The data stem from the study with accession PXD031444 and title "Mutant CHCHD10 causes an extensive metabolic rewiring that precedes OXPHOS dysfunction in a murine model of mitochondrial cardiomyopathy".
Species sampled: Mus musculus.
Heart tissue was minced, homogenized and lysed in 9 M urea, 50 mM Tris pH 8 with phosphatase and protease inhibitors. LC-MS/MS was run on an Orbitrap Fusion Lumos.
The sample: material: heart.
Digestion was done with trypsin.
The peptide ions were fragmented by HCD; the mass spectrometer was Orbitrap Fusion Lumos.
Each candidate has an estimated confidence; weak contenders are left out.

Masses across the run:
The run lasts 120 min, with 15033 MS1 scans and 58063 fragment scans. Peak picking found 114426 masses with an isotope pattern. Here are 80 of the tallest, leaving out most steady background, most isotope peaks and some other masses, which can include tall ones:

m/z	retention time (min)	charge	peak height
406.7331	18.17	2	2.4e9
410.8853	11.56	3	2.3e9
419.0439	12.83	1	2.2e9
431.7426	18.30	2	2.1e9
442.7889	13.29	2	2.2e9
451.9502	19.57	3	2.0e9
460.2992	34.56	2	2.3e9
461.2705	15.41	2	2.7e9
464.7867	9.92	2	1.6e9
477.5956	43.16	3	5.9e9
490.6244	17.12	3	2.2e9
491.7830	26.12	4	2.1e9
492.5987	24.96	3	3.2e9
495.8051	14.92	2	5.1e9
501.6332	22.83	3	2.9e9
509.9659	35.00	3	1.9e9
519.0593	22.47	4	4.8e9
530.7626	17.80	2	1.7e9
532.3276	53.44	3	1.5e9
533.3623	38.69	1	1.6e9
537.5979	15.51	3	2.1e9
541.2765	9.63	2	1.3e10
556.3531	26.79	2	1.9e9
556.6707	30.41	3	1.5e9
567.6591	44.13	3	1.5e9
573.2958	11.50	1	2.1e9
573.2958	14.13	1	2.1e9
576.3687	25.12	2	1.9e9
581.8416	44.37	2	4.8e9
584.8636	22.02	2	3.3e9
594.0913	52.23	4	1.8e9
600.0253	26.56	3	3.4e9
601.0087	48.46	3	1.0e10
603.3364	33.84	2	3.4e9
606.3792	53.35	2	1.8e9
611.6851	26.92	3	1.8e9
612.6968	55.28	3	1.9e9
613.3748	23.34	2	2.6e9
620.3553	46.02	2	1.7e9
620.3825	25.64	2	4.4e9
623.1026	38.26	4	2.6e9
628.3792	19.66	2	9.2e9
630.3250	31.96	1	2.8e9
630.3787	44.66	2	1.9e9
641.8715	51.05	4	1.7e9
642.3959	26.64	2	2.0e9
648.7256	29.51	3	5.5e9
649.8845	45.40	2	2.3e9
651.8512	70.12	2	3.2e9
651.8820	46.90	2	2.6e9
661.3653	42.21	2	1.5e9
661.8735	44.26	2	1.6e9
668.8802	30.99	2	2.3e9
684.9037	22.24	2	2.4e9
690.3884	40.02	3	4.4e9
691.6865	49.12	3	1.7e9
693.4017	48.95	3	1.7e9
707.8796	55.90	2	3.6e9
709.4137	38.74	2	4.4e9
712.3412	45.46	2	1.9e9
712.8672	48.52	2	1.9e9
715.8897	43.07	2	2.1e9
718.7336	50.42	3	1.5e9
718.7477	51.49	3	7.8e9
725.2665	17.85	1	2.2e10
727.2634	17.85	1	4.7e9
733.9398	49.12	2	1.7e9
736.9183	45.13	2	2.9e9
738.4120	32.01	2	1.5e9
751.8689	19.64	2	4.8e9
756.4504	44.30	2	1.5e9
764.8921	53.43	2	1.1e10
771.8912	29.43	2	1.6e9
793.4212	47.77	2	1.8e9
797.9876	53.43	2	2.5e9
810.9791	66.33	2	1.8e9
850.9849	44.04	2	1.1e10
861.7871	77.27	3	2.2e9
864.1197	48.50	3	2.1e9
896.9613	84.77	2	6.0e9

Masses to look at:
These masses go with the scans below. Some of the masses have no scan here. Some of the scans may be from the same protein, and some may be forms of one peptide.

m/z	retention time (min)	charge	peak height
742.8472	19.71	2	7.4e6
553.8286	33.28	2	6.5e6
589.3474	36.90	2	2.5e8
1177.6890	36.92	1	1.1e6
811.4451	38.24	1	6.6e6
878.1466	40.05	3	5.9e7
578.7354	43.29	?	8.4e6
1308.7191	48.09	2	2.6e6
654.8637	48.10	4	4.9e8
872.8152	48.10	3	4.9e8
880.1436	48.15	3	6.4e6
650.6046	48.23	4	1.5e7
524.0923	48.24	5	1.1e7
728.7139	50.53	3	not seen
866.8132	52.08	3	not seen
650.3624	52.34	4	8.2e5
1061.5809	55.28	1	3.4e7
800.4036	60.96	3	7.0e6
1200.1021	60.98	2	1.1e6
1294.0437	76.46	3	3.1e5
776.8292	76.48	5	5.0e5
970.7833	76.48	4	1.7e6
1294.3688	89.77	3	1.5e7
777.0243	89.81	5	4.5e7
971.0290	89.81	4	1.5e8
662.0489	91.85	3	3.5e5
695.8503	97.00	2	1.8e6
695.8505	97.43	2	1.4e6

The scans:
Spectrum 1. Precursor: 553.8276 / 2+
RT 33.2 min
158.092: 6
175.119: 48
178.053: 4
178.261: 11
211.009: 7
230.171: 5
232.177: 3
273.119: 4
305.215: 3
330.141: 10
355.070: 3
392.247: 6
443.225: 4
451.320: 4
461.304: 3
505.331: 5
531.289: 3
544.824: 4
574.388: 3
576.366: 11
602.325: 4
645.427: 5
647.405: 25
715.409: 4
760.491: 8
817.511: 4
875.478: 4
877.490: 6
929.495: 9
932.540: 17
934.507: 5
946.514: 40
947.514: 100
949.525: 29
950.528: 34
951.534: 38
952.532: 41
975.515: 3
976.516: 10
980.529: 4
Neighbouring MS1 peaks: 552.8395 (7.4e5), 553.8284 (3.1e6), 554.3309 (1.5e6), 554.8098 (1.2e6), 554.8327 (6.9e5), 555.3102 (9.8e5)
Fragment matches:
y1+ +R: 175.119
y5+: 531.289
y6+ +A: 602.325
y7+ +I: 715.409
b1+ +[+304.2071]-S: 392.247
b2+ +I: 505.331
b3+ +A: 576.366
b4+ +A: 647.405
b5+ +I: 760.491
b6+ +G: 817.511
b7+ +D: 932.540
y1-NH3+: 158.092
y2-NH3+: 273.119
y3-NH3+: 330.141
y4-NH3+: 443.225
prec-H2O++: 544.824
tag ion: 305.215
Sequence: [+304.2071]-SIAAIGDR
Certainty: confident, 99%
Protein: Myosin-6 (Myh6, Q02566)

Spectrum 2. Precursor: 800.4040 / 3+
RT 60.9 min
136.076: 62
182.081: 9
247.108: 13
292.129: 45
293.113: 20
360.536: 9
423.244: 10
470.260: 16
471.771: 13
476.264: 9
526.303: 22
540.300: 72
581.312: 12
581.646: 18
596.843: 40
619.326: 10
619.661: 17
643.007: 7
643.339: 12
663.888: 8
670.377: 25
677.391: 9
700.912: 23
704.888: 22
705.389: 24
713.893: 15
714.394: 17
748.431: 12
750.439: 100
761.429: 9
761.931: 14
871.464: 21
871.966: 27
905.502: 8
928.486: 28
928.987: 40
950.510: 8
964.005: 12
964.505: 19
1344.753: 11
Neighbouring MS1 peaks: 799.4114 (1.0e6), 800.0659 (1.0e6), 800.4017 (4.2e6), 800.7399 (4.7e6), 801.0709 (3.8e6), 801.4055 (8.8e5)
Fragment matches:
y1+ +Y: 182.081
b3+ +[+304.2071]-RSE: 677.391
b4+ +A: 748.431
b5++ +P: 423.244
b6++ +P: 471.771
b7++ +H: 540.300
b8++ +I: 596.843
b9++ +F: 670.377
b10++ +S: 713.893
b13++ +ISD: 871.464
b14++ +N: 928.486
b15++ +A: 964.005
y2-H2O+: 292.129
y2-NH3+: 293.113
b10-H2O++: 704.888
b11-H2O++: 761.429
immonium Y: 136.076
b10-H2O++ iso1: 705.389
b10++ iso1: 714.394
b11-H2O++ iso1: 761.931
b13++ iso1: 871.966
b14++ iso1: 928.987
b15++ iso1: 964.505
Sequence: [+304.2071]-RSEAPPHIFSISDNAYQY
Certainty: confident, 99%
Protein: Myosin-6 (Myh6, Q02566) (or a close relative)

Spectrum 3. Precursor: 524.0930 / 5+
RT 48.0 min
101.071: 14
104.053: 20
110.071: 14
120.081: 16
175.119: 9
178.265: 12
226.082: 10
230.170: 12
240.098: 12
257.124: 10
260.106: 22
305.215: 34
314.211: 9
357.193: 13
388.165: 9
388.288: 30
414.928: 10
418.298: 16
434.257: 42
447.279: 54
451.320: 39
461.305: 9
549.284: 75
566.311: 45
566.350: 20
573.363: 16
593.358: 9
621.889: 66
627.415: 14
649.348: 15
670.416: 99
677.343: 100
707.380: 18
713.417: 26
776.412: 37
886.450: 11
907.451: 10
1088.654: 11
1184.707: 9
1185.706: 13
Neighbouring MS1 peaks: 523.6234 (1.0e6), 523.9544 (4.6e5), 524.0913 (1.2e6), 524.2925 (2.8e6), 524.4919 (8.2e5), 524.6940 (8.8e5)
Fragment matches:
y1+ +K[+304.2071]: 451.320
y2+ +D: 566.350
y3+ +F: 713.417
y4++ +K[+304.2071]: 573.363
y5++ +P: 621.889
y5+++: 414.928
y6++ +P: 670.416
y6+++: 447.279
b1+ +[+304.2071]-E: 434.257
b2+ +D: 549.284
b3+ +Q: 677.343
b4+ +V: 776.412
b5+ +M: 907.451
a3+: 649.348
internal QQ: 257.124
internal MQ: 260.106
internal MQQ: 388.165
internal PPK[+304.2071]: 627.415
immonium Q: 101.071
immonium M: 104.053
immonium F: 120.081
tag ion: 305.215
Sequence: [+304.2071]-EDQVMQQNPPK[+304.2071]FDK[+304.2071]
Certainty: confident, 99%
Protein: Myosin-6 (Myh6, Q02566) (or a close relative)

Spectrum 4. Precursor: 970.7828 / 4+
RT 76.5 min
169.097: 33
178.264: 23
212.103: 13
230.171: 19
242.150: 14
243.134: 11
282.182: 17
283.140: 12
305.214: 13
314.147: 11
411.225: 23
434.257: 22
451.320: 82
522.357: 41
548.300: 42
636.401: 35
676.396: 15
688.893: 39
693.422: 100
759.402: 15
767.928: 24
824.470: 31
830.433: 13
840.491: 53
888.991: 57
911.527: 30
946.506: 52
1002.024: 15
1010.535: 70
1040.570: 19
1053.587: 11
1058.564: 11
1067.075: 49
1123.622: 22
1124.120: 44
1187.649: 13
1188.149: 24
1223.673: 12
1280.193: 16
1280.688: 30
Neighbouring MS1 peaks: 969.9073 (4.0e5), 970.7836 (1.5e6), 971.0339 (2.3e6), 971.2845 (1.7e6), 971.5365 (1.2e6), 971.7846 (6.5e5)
Fragment matches:
y1+ +K[+304.2071]: 451.320
y2+ +A: 522.357
y3+ +N: 636.401
y4+ +G: 693.422
y5+ +F: 840.491
y6+ +A: 911.527
y7+ +E: 1040.570
b1+ +[+304.2071]-E: 434.257
b2+ +N: 548.300
b4+ +PN: 759.402
b5+ +A: 830.433
b7++ +NK[+304.2071]: 688.893
b9++ +GT: 767.928
b10++ +L: 824.470
b11++ +E: 888.991
b12++ +D: 946.506
b13++ +Q: 1010.535
b14++ +I: 1067.075
b15++ +I: 1123.622
b16++ +Q: 1187.649
b18++ +AN: 1280.193
y4-NH3+: 676.396
b13-NH3++: 1002.024
b14-NH3++: 1058.564
internal PA: 169.097
internal NP: 212.103
internal QI: 242.150
internal LE: 243.134
internal PAL: 282.182
internal PNA: 283.140
internal QAN: 314.147
internal PALE: 411.225
tag ion: 305.214
b15++ iso1: 1124.120
b16++ iso1: 1188.149
b18++ iso1: 1280.688
Sequence: [+304.2071]-ENPNANK[+304.2071]GTLEDQIIQANPALEAFGNAK[+304.2071]
Certainty: confident, 99%
Protein: Myosin-6 (Myh6, Q02566)

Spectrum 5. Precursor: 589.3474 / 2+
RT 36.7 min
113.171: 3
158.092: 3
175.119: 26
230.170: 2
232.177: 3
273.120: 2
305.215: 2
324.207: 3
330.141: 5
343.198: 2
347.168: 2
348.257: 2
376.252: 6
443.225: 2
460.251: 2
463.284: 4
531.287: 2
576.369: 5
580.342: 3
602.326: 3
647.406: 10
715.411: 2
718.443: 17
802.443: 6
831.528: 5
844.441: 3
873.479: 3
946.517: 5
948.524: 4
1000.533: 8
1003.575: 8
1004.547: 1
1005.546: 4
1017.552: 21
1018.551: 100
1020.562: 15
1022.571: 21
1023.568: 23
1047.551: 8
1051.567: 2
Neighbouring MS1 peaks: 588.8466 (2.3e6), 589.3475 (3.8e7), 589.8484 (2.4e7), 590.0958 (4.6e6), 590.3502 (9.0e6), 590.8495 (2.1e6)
Compared with scan 1, the neutral mass is about 71.04 Da heavier. Shared peaks include that scan's y1+, y5+, y6+ and y7+. Moved by the same mass: scan 1's b1+ to 463.284 (b2+ here), b2+ to 576.369 (b3+ here), b3+ to 647.406 (b4+ here), b4+ to 718.443 (b5+ here), b5+ to 831.528 (b6+ here).
Fragment matches:
y1+ +R: 175.119
y3+ +GD: 347.168
y4+ +I: 460.251
y5+ +A: 531.287
y6+ +A: 602.326
y7+ +I: 715.411
y8+ +S: 802.443
b1+ +[+304.2071]-A: 376.252
b2+ +S: 463.284
b3+ +I: 576.369
b4+ +A: 647.406
b5+ +A: 718.443
b6+ +I: 831.528
b8+ +GD: 1003.575
y1-NH3+: 158.092
y2-NH3+: 273.120
y3-NH3+: 330.141
y4-NH3+: 443.225
a1+: 348.257
prec-H2O++: 580.342
internal SIAA: 343.198
tag ion: 305.215
Sequence: [+304.2071]-ASIAAIGDR
Certainty: confident, 99%
Protein: Myosin-6 (Myh6, Q02566)

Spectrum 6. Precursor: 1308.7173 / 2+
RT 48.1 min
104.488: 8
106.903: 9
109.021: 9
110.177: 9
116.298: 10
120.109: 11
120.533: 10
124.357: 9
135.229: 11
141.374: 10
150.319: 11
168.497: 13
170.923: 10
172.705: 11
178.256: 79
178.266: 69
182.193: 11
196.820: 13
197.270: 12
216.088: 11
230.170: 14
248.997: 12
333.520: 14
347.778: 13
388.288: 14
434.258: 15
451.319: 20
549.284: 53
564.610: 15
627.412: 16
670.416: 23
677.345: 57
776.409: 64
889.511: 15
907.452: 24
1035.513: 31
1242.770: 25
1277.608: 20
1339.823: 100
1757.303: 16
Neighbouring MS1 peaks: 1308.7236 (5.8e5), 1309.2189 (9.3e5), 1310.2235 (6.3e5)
The same neutral mass as scan 3, in a different charge state and at about the same time. Shared peaks include that scan's b1+, b2+, b3+, b4+, b5+ and y1+.
Fragment matches:
y1+ +K[+304.2071]: 451.319
y5+: 1242.770
y6+ +P: 1339.823
b1+ +[+304.2071]-E: 434.258
b2+ +D: 549.284
b3+ +Q: 677.345
b4+ +V: 776.409
b5+ +M: 907.452
b6+ +Q: 1035.513
b8+ +QN: 1277.608
internal PPK[+304.2071]: 627.412
internal PPK[+304.2071]FD: 889.511
Sequence: [+304.2071]-EDQVMQQNPPK[+304.2071]FDK[+304.2071]
Certainty: confident, 99%
Protein: Myosin-6 (Myh6, Q02566) (or a close relative)

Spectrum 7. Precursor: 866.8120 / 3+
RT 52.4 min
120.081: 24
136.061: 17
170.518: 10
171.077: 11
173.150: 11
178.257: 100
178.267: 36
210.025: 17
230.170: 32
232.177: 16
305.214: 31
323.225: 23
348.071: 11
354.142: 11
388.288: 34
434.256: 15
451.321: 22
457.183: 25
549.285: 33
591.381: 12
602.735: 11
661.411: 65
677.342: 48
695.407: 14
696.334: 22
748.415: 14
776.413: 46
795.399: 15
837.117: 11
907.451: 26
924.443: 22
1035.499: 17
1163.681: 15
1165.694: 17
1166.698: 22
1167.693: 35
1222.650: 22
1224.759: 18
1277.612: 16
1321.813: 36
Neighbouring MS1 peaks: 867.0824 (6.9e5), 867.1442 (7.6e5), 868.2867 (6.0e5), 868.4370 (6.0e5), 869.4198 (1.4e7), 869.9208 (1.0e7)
Compared with scan 6, the neutral mass is about 18.01 Da lighter. The peaks in common include that scan's b1+, b2+, b3+, b4+, b5+, b8+ and y1+. Moved by the same mass: that scan's y5+ to 1224.759, y6+ to 1321.813.
Fragment matches:
y1+ +K[+304.2071]: 451.321
y3+ +FD[-18.0106]: 695.407
y5+ +PK[+304.2071]: 1224.759
y6+ +P: 1321.813
y6++: 661.411
b1+ +[+304.2071]-E: 434.256
b2+ +D: 549.285
b3+ +Q: 677.342
b4+ +V: 776.413
b5+ +M: 907.451
b8+ +QQN: 1277.612
a4+: 748.415
immonium F: 120.081
tag ion: 305.214
Sequence: [+304.2071]-EDQVMQQNPPK[+304.2071]FD[-18.0106]K[+304.2071]
Certainty: probable, 90%
Protein: Myosin-6 (Myh6, Q02566) (or a close relative)

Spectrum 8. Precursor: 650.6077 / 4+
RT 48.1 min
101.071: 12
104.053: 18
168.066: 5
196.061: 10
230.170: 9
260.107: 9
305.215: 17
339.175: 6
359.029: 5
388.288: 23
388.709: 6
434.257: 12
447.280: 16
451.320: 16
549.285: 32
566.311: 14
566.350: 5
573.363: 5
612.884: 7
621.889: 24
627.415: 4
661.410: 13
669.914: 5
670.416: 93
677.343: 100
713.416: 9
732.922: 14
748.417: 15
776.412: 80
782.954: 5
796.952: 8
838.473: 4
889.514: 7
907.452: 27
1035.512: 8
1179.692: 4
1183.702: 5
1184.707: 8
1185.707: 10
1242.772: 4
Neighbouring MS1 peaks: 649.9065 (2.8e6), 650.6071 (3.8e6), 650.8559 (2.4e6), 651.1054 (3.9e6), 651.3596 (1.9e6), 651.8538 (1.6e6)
Relative to scan 6, this peptide measures about 17.02 Da lighter. The peaks in common include that scan's b1+, b2+, b3+, b4+, b5+, b6+, y1+ and y5+.
Fragment matches:
y1+ +K[+304.2071]: 451.320
y2+ +D: 566.350
y3+ +F: 713.416
y4++ +K[+304.2071]: 573.363
y5+ +P: 1242.772
y5++: 621.889
y6++ +P: 670.416
y6+++: 447.280
y8++ +QN[-17.0265]: 782.954
b1+ +[+304.2071]-E: 434.257
b2+ +D: 549.285
b3+ +Q: 677.343
b4+ +V: 776.412
b5+ +M: 907.452
b6+ +Q: 1035.512
y5-H2O++: 612.884
y6-H2O++: 661.410
y9-NH3++: 838.473
a4+: 748.417
internal MQ: 260.107
internal PPK[+304.2071]: 627.415
internal PPK[+304.2071]FD: 889.514
immonium Q: 101.071
immonium M: 104.053
tag ion: 305.215
Sequence: [+304.2071]-EDQVMQQN[-17.0265]PPK[+304.2071]FDK[+304.2071]
Certainty: possible, 60%
Could also be: [+304.2071]-EDQVMQQ[-17.0265]NPPK[+304.2071]FDK[+304.2071] (unlikely, 15%)
Localization is not certain.
Protein: Myosin-6 (Myh6, Q02566) (or a close relative), if the peptide is right

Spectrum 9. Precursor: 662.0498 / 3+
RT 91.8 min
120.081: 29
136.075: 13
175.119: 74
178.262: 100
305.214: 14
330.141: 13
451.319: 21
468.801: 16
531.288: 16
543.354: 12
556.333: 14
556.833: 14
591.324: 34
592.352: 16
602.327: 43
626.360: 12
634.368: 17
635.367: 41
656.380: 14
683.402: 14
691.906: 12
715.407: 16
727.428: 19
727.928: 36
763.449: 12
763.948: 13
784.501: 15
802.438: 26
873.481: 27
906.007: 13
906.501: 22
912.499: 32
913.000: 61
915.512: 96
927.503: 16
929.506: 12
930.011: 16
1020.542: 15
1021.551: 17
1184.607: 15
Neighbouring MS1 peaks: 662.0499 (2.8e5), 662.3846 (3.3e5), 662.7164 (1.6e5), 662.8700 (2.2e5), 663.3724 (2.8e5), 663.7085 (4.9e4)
Against scan 5, the neutral mass is about 806.45 Da heavier. The peaks in common include that scan's y1+, y5+, y6+, y7+ and y8+.
Fragment matches:
y1+ +R: 175.119
y5+: 531.288
y6+ +A: 602.327
y7+ +I: 715.407
y8+ +S: 802.438
y9+ +A: 873.481
y10+ +F: 1020.542
b6++: 556.333
b8++ +AS: 635.367
b9++ +I: 691.906
b10++ +A: 727.428
y3-NH3+: 330.141
b2-NH3+: 543.354
b4-NH3+: 784.501
b8-H2O++: 626.360
b9-NH3++: 683.402
prec-NH3+++: 656.380
immonium F: 120.081
immonium Y: 136.075
tag ion: 305.214
b6++ iso1: 556.833
y10+ iso1: 1021.551
Sequence: [+304.2071]-RVIQYFASIAAIGDR
Certainty: confident, 99%
Protein: Myosin-6 (Myh6, Q02566)

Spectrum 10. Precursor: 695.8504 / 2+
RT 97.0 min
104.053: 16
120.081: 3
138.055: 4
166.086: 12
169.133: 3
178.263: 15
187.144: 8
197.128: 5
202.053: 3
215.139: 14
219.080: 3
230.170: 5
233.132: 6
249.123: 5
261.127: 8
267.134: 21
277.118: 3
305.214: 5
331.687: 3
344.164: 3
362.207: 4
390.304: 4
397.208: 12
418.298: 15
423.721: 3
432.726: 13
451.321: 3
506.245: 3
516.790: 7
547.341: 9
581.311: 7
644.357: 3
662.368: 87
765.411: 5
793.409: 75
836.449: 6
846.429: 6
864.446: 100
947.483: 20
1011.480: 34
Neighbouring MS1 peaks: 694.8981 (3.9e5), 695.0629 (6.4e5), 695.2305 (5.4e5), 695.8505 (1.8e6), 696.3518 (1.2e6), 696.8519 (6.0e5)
Fragment matches:
y1+ +F: 166.086
y2+ +T: 267.134
b1+ +[+304.2071]-I: 418.298
b2+ +E: 547.341
b3+ +D: 662.368
b4+ +M: 793.409
b5+ +A: 864.446
b6+ +M[+15.9949]: 1011.480
y2-H2O+: 249.123
y3-H2O+: 362.207
b3-H2O+: 644.357
b5-H2O+: 846.429
b6-CH4SO+: 947.483
a1+: 390.304
a4+: 765.411
a5+: 836.449
internal LT-CO: 187.144
internal LT-H2O: 197.128
internal LT: 215.139
internal AM[+15.9949]: 219.080
internal M[+15.9949]L-CO: 233.132
internal M[+15.9949]L: 261.127
immonium M: 104.053
immonium F: 120.081
tag ion: 305.214
Sequence: [+304.2071]-IEDMAM[+15.9949]LTF
Certainty: confident, 99%
Protein: Myosin-6 (Myh6, Q02566) (or a close relative)

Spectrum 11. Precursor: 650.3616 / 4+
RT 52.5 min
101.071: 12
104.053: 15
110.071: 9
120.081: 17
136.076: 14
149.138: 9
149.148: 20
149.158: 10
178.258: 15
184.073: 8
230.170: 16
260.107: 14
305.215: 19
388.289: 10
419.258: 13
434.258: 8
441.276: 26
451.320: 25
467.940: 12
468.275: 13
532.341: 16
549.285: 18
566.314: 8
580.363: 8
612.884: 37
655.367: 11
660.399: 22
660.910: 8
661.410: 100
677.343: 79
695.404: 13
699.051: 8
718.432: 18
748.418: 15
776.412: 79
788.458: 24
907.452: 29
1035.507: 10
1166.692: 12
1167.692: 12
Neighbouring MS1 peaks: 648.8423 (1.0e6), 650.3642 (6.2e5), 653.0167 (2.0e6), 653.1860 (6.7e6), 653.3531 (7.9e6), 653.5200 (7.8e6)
The same neutral mass as scan 7, at another charge and at about the same time. Shared peaks include that scan's b1+, b2+, b3+, b4+, b5+, y1+, y3+ and y6++.
Fragment matches:
y1+ +K[+304.2071]: 451.320
y3+ +FD[-18.0106]: 695.404
y5++ +PK[+304.2071]: 612.884
y6++ +P: 661.410
y6+++: 441.276
y7++ +N: 718.432
b1+ +[+304.2071]-E: 434.258
b2+ +D: 549.285
b3+ +Q: 677.343
b4+ +V: 776.412
b5+ +M: 907.452
b6+ +Q: 1035.507
a4+: 748.418
internal MQ: 260.107
immonium Q: 101.071
immonium M: 104.053
immonium F: 120.081
tag ion: 305.215
Sequence: [+304.2071]-EDQVMQQNPPK[+304.2071]FD[-18.0106]K[+304.2071]
Certainty: probable, 90%
Protein: Myosin-6 (Myh6, Q02566) (or a close relative)

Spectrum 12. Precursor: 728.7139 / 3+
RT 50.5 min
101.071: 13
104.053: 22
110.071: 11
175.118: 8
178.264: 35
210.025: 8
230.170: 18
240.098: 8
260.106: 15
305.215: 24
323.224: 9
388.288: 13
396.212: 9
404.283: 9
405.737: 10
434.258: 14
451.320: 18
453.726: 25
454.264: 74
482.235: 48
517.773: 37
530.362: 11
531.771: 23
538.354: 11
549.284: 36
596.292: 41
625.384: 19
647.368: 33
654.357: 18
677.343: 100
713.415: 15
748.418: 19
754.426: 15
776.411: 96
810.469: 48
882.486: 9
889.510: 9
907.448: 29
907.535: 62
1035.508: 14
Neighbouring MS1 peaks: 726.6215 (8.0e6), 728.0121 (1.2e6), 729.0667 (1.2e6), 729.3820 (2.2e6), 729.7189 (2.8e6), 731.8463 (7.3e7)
Relative to scan 6, the neutral mass is about 432.30 Da lighter. Shared peaks include that scan's b1+, b2+, b3+, b4+, b5+ and b6+. Moved by the same mass: scan 6's y5+ to 810.469 (y4+ here).
Fragment matches:
y3+ +K[+304.2071]FD: 713.415
y4+ +P: 810.469
y4++: 405.737
y5++ +P: 454.264
b1+ +[+304.2071]-E: 434.258
b2+ +D: 549.284
b3+ +Q: 677.343
b4+ +V: 776.411
b5+ +M: 907.448
b6+ +Q: 1035.508
y5-H2O+: 889.510
a4+: 748.418
internal MQ: 260.106
internal PK[+304.2071]: 530.362
immonium Q: 101.071
immonium M: 104.053
tag ion: 305.215
Sequence: [+304.2071]-EDQVMQQNPPK[+304.2071]FD
Certainty: confident, 99%
Protein: Myosin-6 (Myh6, Q02566) (or a close relative)

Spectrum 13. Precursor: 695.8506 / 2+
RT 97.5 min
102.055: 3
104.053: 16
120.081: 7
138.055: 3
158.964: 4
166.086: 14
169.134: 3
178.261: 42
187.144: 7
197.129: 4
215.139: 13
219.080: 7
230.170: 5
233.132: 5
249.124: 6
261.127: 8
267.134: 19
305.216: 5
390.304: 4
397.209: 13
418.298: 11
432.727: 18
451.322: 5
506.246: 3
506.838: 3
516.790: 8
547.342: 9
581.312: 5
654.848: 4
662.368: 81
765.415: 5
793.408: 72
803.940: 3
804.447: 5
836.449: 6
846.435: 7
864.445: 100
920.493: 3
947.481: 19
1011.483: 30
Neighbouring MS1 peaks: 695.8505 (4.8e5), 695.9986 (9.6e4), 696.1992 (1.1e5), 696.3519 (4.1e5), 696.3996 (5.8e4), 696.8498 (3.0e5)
The same precursor as scan 10. The peaks in common include scan 10's b1+, b2+, b3+, b4+, b5+, b6+, y1+ and y2+.
Fragment matches:
y1+ +F: 166.086
y2+ +T: 267.134
b1+ +[+304.2071]-I: 418.298
b2+ +E: 547.342
b3+ +D: 662.368
b4+ +M: 793.408
b5+ +A: 864.445
b6+ +M[+15.9949]: 1011.483
y2-H2O+: 249.124
b5-H2O+: 846.435
b6-CH4SO+: 947.481
a1+: 390.304
a4+: 765.415
a5+: 836.449
internal LT-CO: 187.144
internal LT-H2O: 197.129
internal LT: 215.139
internal AM[+15.9949]: 219.080
internal M[+15.9949]L-CO: 233.132
internal M[+15.9949]L: 261.127
immonium E: 102.055
immonium M: 104.053
immonium F: 120.081
tag ion: 305.216
Sequence: [+304.2071]-IEDMAM[+15.9949]LTF
Certainty: confident, 99%
Protein: Myosin-6 (Myh6, Q02566) (or a close relative)

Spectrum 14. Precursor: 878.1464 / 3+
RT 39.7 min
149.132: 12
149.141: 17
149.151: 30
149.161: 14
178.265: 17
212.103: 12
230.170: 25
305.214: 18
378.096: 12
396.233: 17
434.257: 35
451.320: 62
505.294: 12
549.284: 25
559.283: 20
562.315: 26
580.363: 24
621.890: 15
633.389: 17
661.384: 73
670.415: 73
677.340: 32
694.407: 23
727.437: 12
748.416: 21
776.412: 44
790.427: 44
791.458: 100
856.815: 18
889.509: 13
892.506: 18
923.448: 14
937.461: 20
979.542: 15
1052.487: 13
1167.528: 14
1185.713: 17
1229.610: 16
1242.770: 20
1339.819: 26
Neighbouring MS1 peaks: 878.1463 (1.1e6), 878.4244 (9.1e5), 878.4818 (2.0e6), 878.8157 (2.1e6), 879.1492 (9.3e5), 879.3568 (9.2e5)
Against scan 3, the neutral mass is about 15.99 Da heavier. Recurring here: scan 3's b1+, b2+, b3+, b4+, y1+, y5++ and y6++. Shifted by that mass: scan 3's b5+ to 923.448.
Fragment matches:
y1+ +K[+304.2071]: 451.320
y5+: 1242.770
y5++: 621.890
y6+ +P: 1339.819
y6++: 670.415
y7++ +N: 727.437
y8++ +Q: 791.458
b1+ +[+304.2071]-E: 434.257
b2+ +D: 549.284
b3+ +Q: 677.340
b4+ +V: 776.412
b5+ +M[+15.9949]: 923.448
b8-CH4SO+: 1229.610
a4+: 748.416
prec-CH4SO+++: 856.815
internal NP: 212.103
internal PPK[+304.2071]FD: 889.509
tag ion: 305.214
Sequence: [+304.2071]-EDQVM[+15.9949]QQNPPK[+304.2071]FDK[+304.2071]
Certainty: confident, 99%
Protein: Myosin-6 (Myh6, Q02566) (or a close relative)

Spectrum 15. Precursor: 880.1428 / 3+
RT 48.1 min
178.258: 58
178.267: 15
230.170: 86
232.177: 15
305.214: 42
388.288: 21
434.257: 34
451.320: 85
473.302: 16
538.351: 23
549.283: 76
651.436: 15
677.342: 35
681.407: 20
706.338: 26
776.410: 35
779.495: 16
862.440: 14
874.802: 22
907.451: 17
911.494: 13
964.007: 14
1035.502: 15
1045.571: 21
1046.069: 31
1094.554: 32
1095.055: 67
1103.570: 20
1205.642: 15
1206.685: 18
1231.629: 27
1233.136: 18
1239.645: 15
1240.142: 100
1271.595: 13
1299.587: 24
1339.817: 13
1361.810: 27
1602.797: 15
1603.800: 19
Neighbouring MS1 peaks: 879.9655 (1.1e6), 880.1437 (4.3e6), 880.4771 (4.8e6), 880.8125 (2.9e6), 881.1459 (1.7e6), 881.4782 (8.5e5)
Compared with scan 3, the neutral mass is about 21.98 Da heavier. Recurring here: that scan's b1+, b2+, b3+, b4+, b5+ and y1+. Shifted by that mass, divided by the ion's charge: that scan's y6++ to 681.407.
Fragment matches:
y1+ +K[+304.2071]: 451.320
y6+: 1361.810
y6++: 681.407
y12++: 1045.571
b1+ +[+304.2071]-E: 434.257
b2+ +D: 549.283
b3+ +Q: 677.342
b4+ +V: 776.410
b5+ +M: 907.451
b6+ +Q: 1035.502
b13++: 1094.554
internal PPK[+304.2071]FD[+21.9819]: 911.494
tag ion: 305.214
y12++ iso1: 1046.069
b13++ iso1: 1095.055
Sequence: [+304.2071]-EDQVMQQNPPK[+304.2071]FDK[+304.2071], carrying a sodium ion in place of a proton (+21.982 Da) at an undetermined site
Certainty: probable, 90%
Protein: Myosin-6 (Myh6, Q02566) (or a close relative)

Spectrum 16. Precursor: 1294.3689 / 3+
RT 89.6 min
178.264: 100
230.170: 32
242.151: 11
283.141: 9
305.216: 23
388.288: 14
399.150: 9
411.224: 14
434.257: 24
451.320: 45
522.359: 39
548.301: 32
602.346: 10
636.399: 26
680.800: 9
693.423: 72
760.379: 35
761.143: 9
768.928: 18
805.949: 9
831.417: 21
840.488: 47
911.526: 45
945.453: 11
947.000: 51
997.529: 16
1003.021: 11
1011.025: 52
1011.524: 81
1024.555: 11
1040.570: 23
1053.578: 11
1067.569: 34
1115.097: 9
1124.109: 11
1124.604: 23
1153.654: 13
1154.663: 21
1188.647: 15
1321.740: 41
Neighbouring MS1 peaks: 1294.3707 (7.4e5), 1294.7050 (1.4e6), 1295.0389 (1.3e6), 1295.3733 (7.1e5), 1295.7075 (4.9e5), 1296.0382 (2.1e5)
Against scan 4, the neutral mass is about 0.98 Da heavier. Recurring here: scan 4's b2+, y1+, y2+, y3+, y4+, y5+, y6+ and y7+. Moved by the same mass, divided by the ion's charge: scan 4's b4+ to 760.379, b5+ to 831.417, b12++ to 947.000, b13++ to 1011.025, b14++ to 1067.569.
Fragment matches:
y1+ +K[+304.2071]: 451.320
y2+ +A: 522.359
y3+ +N: 636.399
y4+ +G: 693.423
y5+ +F: 840.488
y6+ +A: 911.526
y7+ +E: 1040.570
y8+ +L: 1153.654
y10+ +PA: 1321.740
b1+ +[+304.2071]-E: 434.257
b2+ +N: 548.301
b4+ +PN[+0.9840]: 760.379
b5+ +A: 831.417
b6+ +N: 945.453
b12++: 947.000
b13++ +Q: 1011.025
b14++ +I: 1067.569
b15++ +I: 1124.109
b15-H2O++: 1115.097
internal QI: 242.151
internal ANP: 283.141
internal PALE: 411.224
tag ion: 305.216
b13++ iso1: 1011.524
b15++ iso1: 1124.604
Sequence: [+304.2071]-ENPN[+0.9840]ANK[+304.2071]GTLEDQIIQANPALEAFGNAK[+304.2071]
Certainty: probable, 95%
Protein: Myosin-6 (Myh6, Q02566)

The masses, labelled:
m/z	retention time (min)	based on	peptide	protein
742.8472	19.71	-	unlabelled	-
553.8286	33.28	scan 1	[+304.2071]-SIAAIGDR	Myh6
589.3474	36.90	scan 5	[+304.2071]-ASIAAIGDR	Myh6
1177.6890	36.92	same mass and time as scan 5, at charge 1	[+304.2071]-ASIAAIGDR	Myh6
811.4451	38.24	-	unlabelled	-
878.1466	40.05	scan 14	[+304.2071]-EDQVM[+15.9949]QQNPPK[+304.2071]FDK[+304.2071]	Myh6 (or a close relative)
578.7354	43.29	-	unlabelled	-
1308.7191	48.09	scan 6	[+304.2071]-EDQVMQQNPPK[+304.2071]FDK[+304.2071]	Myh6 (or a close relative)
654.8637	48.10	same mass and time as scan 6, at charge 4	[+304.2071]-EDQVMQQNPPK[+304.2071]FDK[+304.2071]	Myh6 (or a close relative)
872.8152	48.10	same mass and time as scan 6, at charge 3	[+304.2071]-EDQVMQQNPPK[+304.2071]FDK[+304.2071]	Myh6 (or a close relative)
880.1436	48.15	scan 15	[+304.2071]-EDQVMQQNPPK[+304.2071]FDK[+304.2071] and a sodium ion in place of a proton (+21.982 Da), position not fixed by the fragments	Myh6 (or a close relative)
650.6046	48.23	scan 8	[+304.2071]-EDQVMQQN[-17.0265]PPK[+304.2071]FDK[+304.2071] (uncertain)	Myh6 (or a close relative), if the peptide is right
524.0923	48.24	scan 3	[+304.2071]-EDQVMQQNPPK[+304.2071]FDK[+304.2071]	Myh6 (or a close relative)
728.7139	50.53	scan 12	[+304.2071]-EDQVMQQNPPK[+304.2071]FD	Myh6 (or a close relative)
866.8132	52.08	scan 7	[+304.2071]-EDQVMQQNPPK[+304.2071]FD[-18.0106]K[+304.2071]	Myh6 (or a close relative)
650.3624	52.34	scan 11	[+304.2071]-EDQVMQQNPPK[+304.2071]FD[-18.0106]K[+304.2071]	Myh6 (or a close relative)
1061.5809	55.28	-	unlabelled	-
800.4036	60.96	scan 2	[+304.2071]-RSEAPPHIFSISDNAYQY	Myh6 (or a close relative)
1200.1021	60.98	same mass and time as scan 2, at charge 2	[+304.2071]-RSEAPPHIFSISDNAYQY	Myh6 (or a close relative)
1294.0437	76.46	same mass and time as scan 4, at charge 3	[+304.2071]-ENPNANK[+304.2071]GTLEDQIIQANPALEAFGNAK[+304.2071]	Myh6
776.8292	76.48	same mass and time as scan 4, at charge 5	[+304.2071]-ENPNANK[+304.2071]GTLEDQIIQANPALEAFGNAK[+304.2071]	Myh6
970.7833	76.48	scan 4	[+304.2071]-ENPNANK[+304.2071]GTLEDQIIQANPALEAFGNAK[+304.2071]	Myh6
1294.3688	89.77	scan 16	[+304.2071]-ENPN[+0.9840]ANK[+304.2071]GTLEDQIIQANPALEAFGNAK[+304.2071]	Myh6
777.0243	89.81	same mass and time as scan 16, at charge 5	[+304.2071]-ENPN[+0.9840]ANK[+304.2071]GTLEDQIIQANPALEAFGNAK[+304.2071]	Myh6
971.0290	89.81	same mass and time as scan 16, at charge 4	[+304.2071]-ENPN[+0.9840]ANK[+304.2071]GTLEDQIIQANPALEAFGNAK[+304.2071]	Myh6
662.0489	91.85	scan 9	[+304.2071]-RVIQYFASIAAIGDR	Myh6
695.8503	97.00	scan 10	[+304.2071]-IEDMAM[+15.9949]LTF	Myh6 (or a close relative)
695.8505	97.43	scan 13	[+304.2071]-IEDMAM[+15.9949]LTF	Myh6 (or a close relative)

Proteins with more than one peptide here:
- Scans 1, 2, 3, 4, 5, 6, 7, 9, 10, 11, 12, 13, 14, 15 and 16: 8 peptides of Myosin-6 (Myh6, Q02566). These scans cover residues 73-95, 147-164, 190-204 and 208-235 of its 1938 residues. 4 of the peptides could also come from a close relative. Scan 8 may belong here too.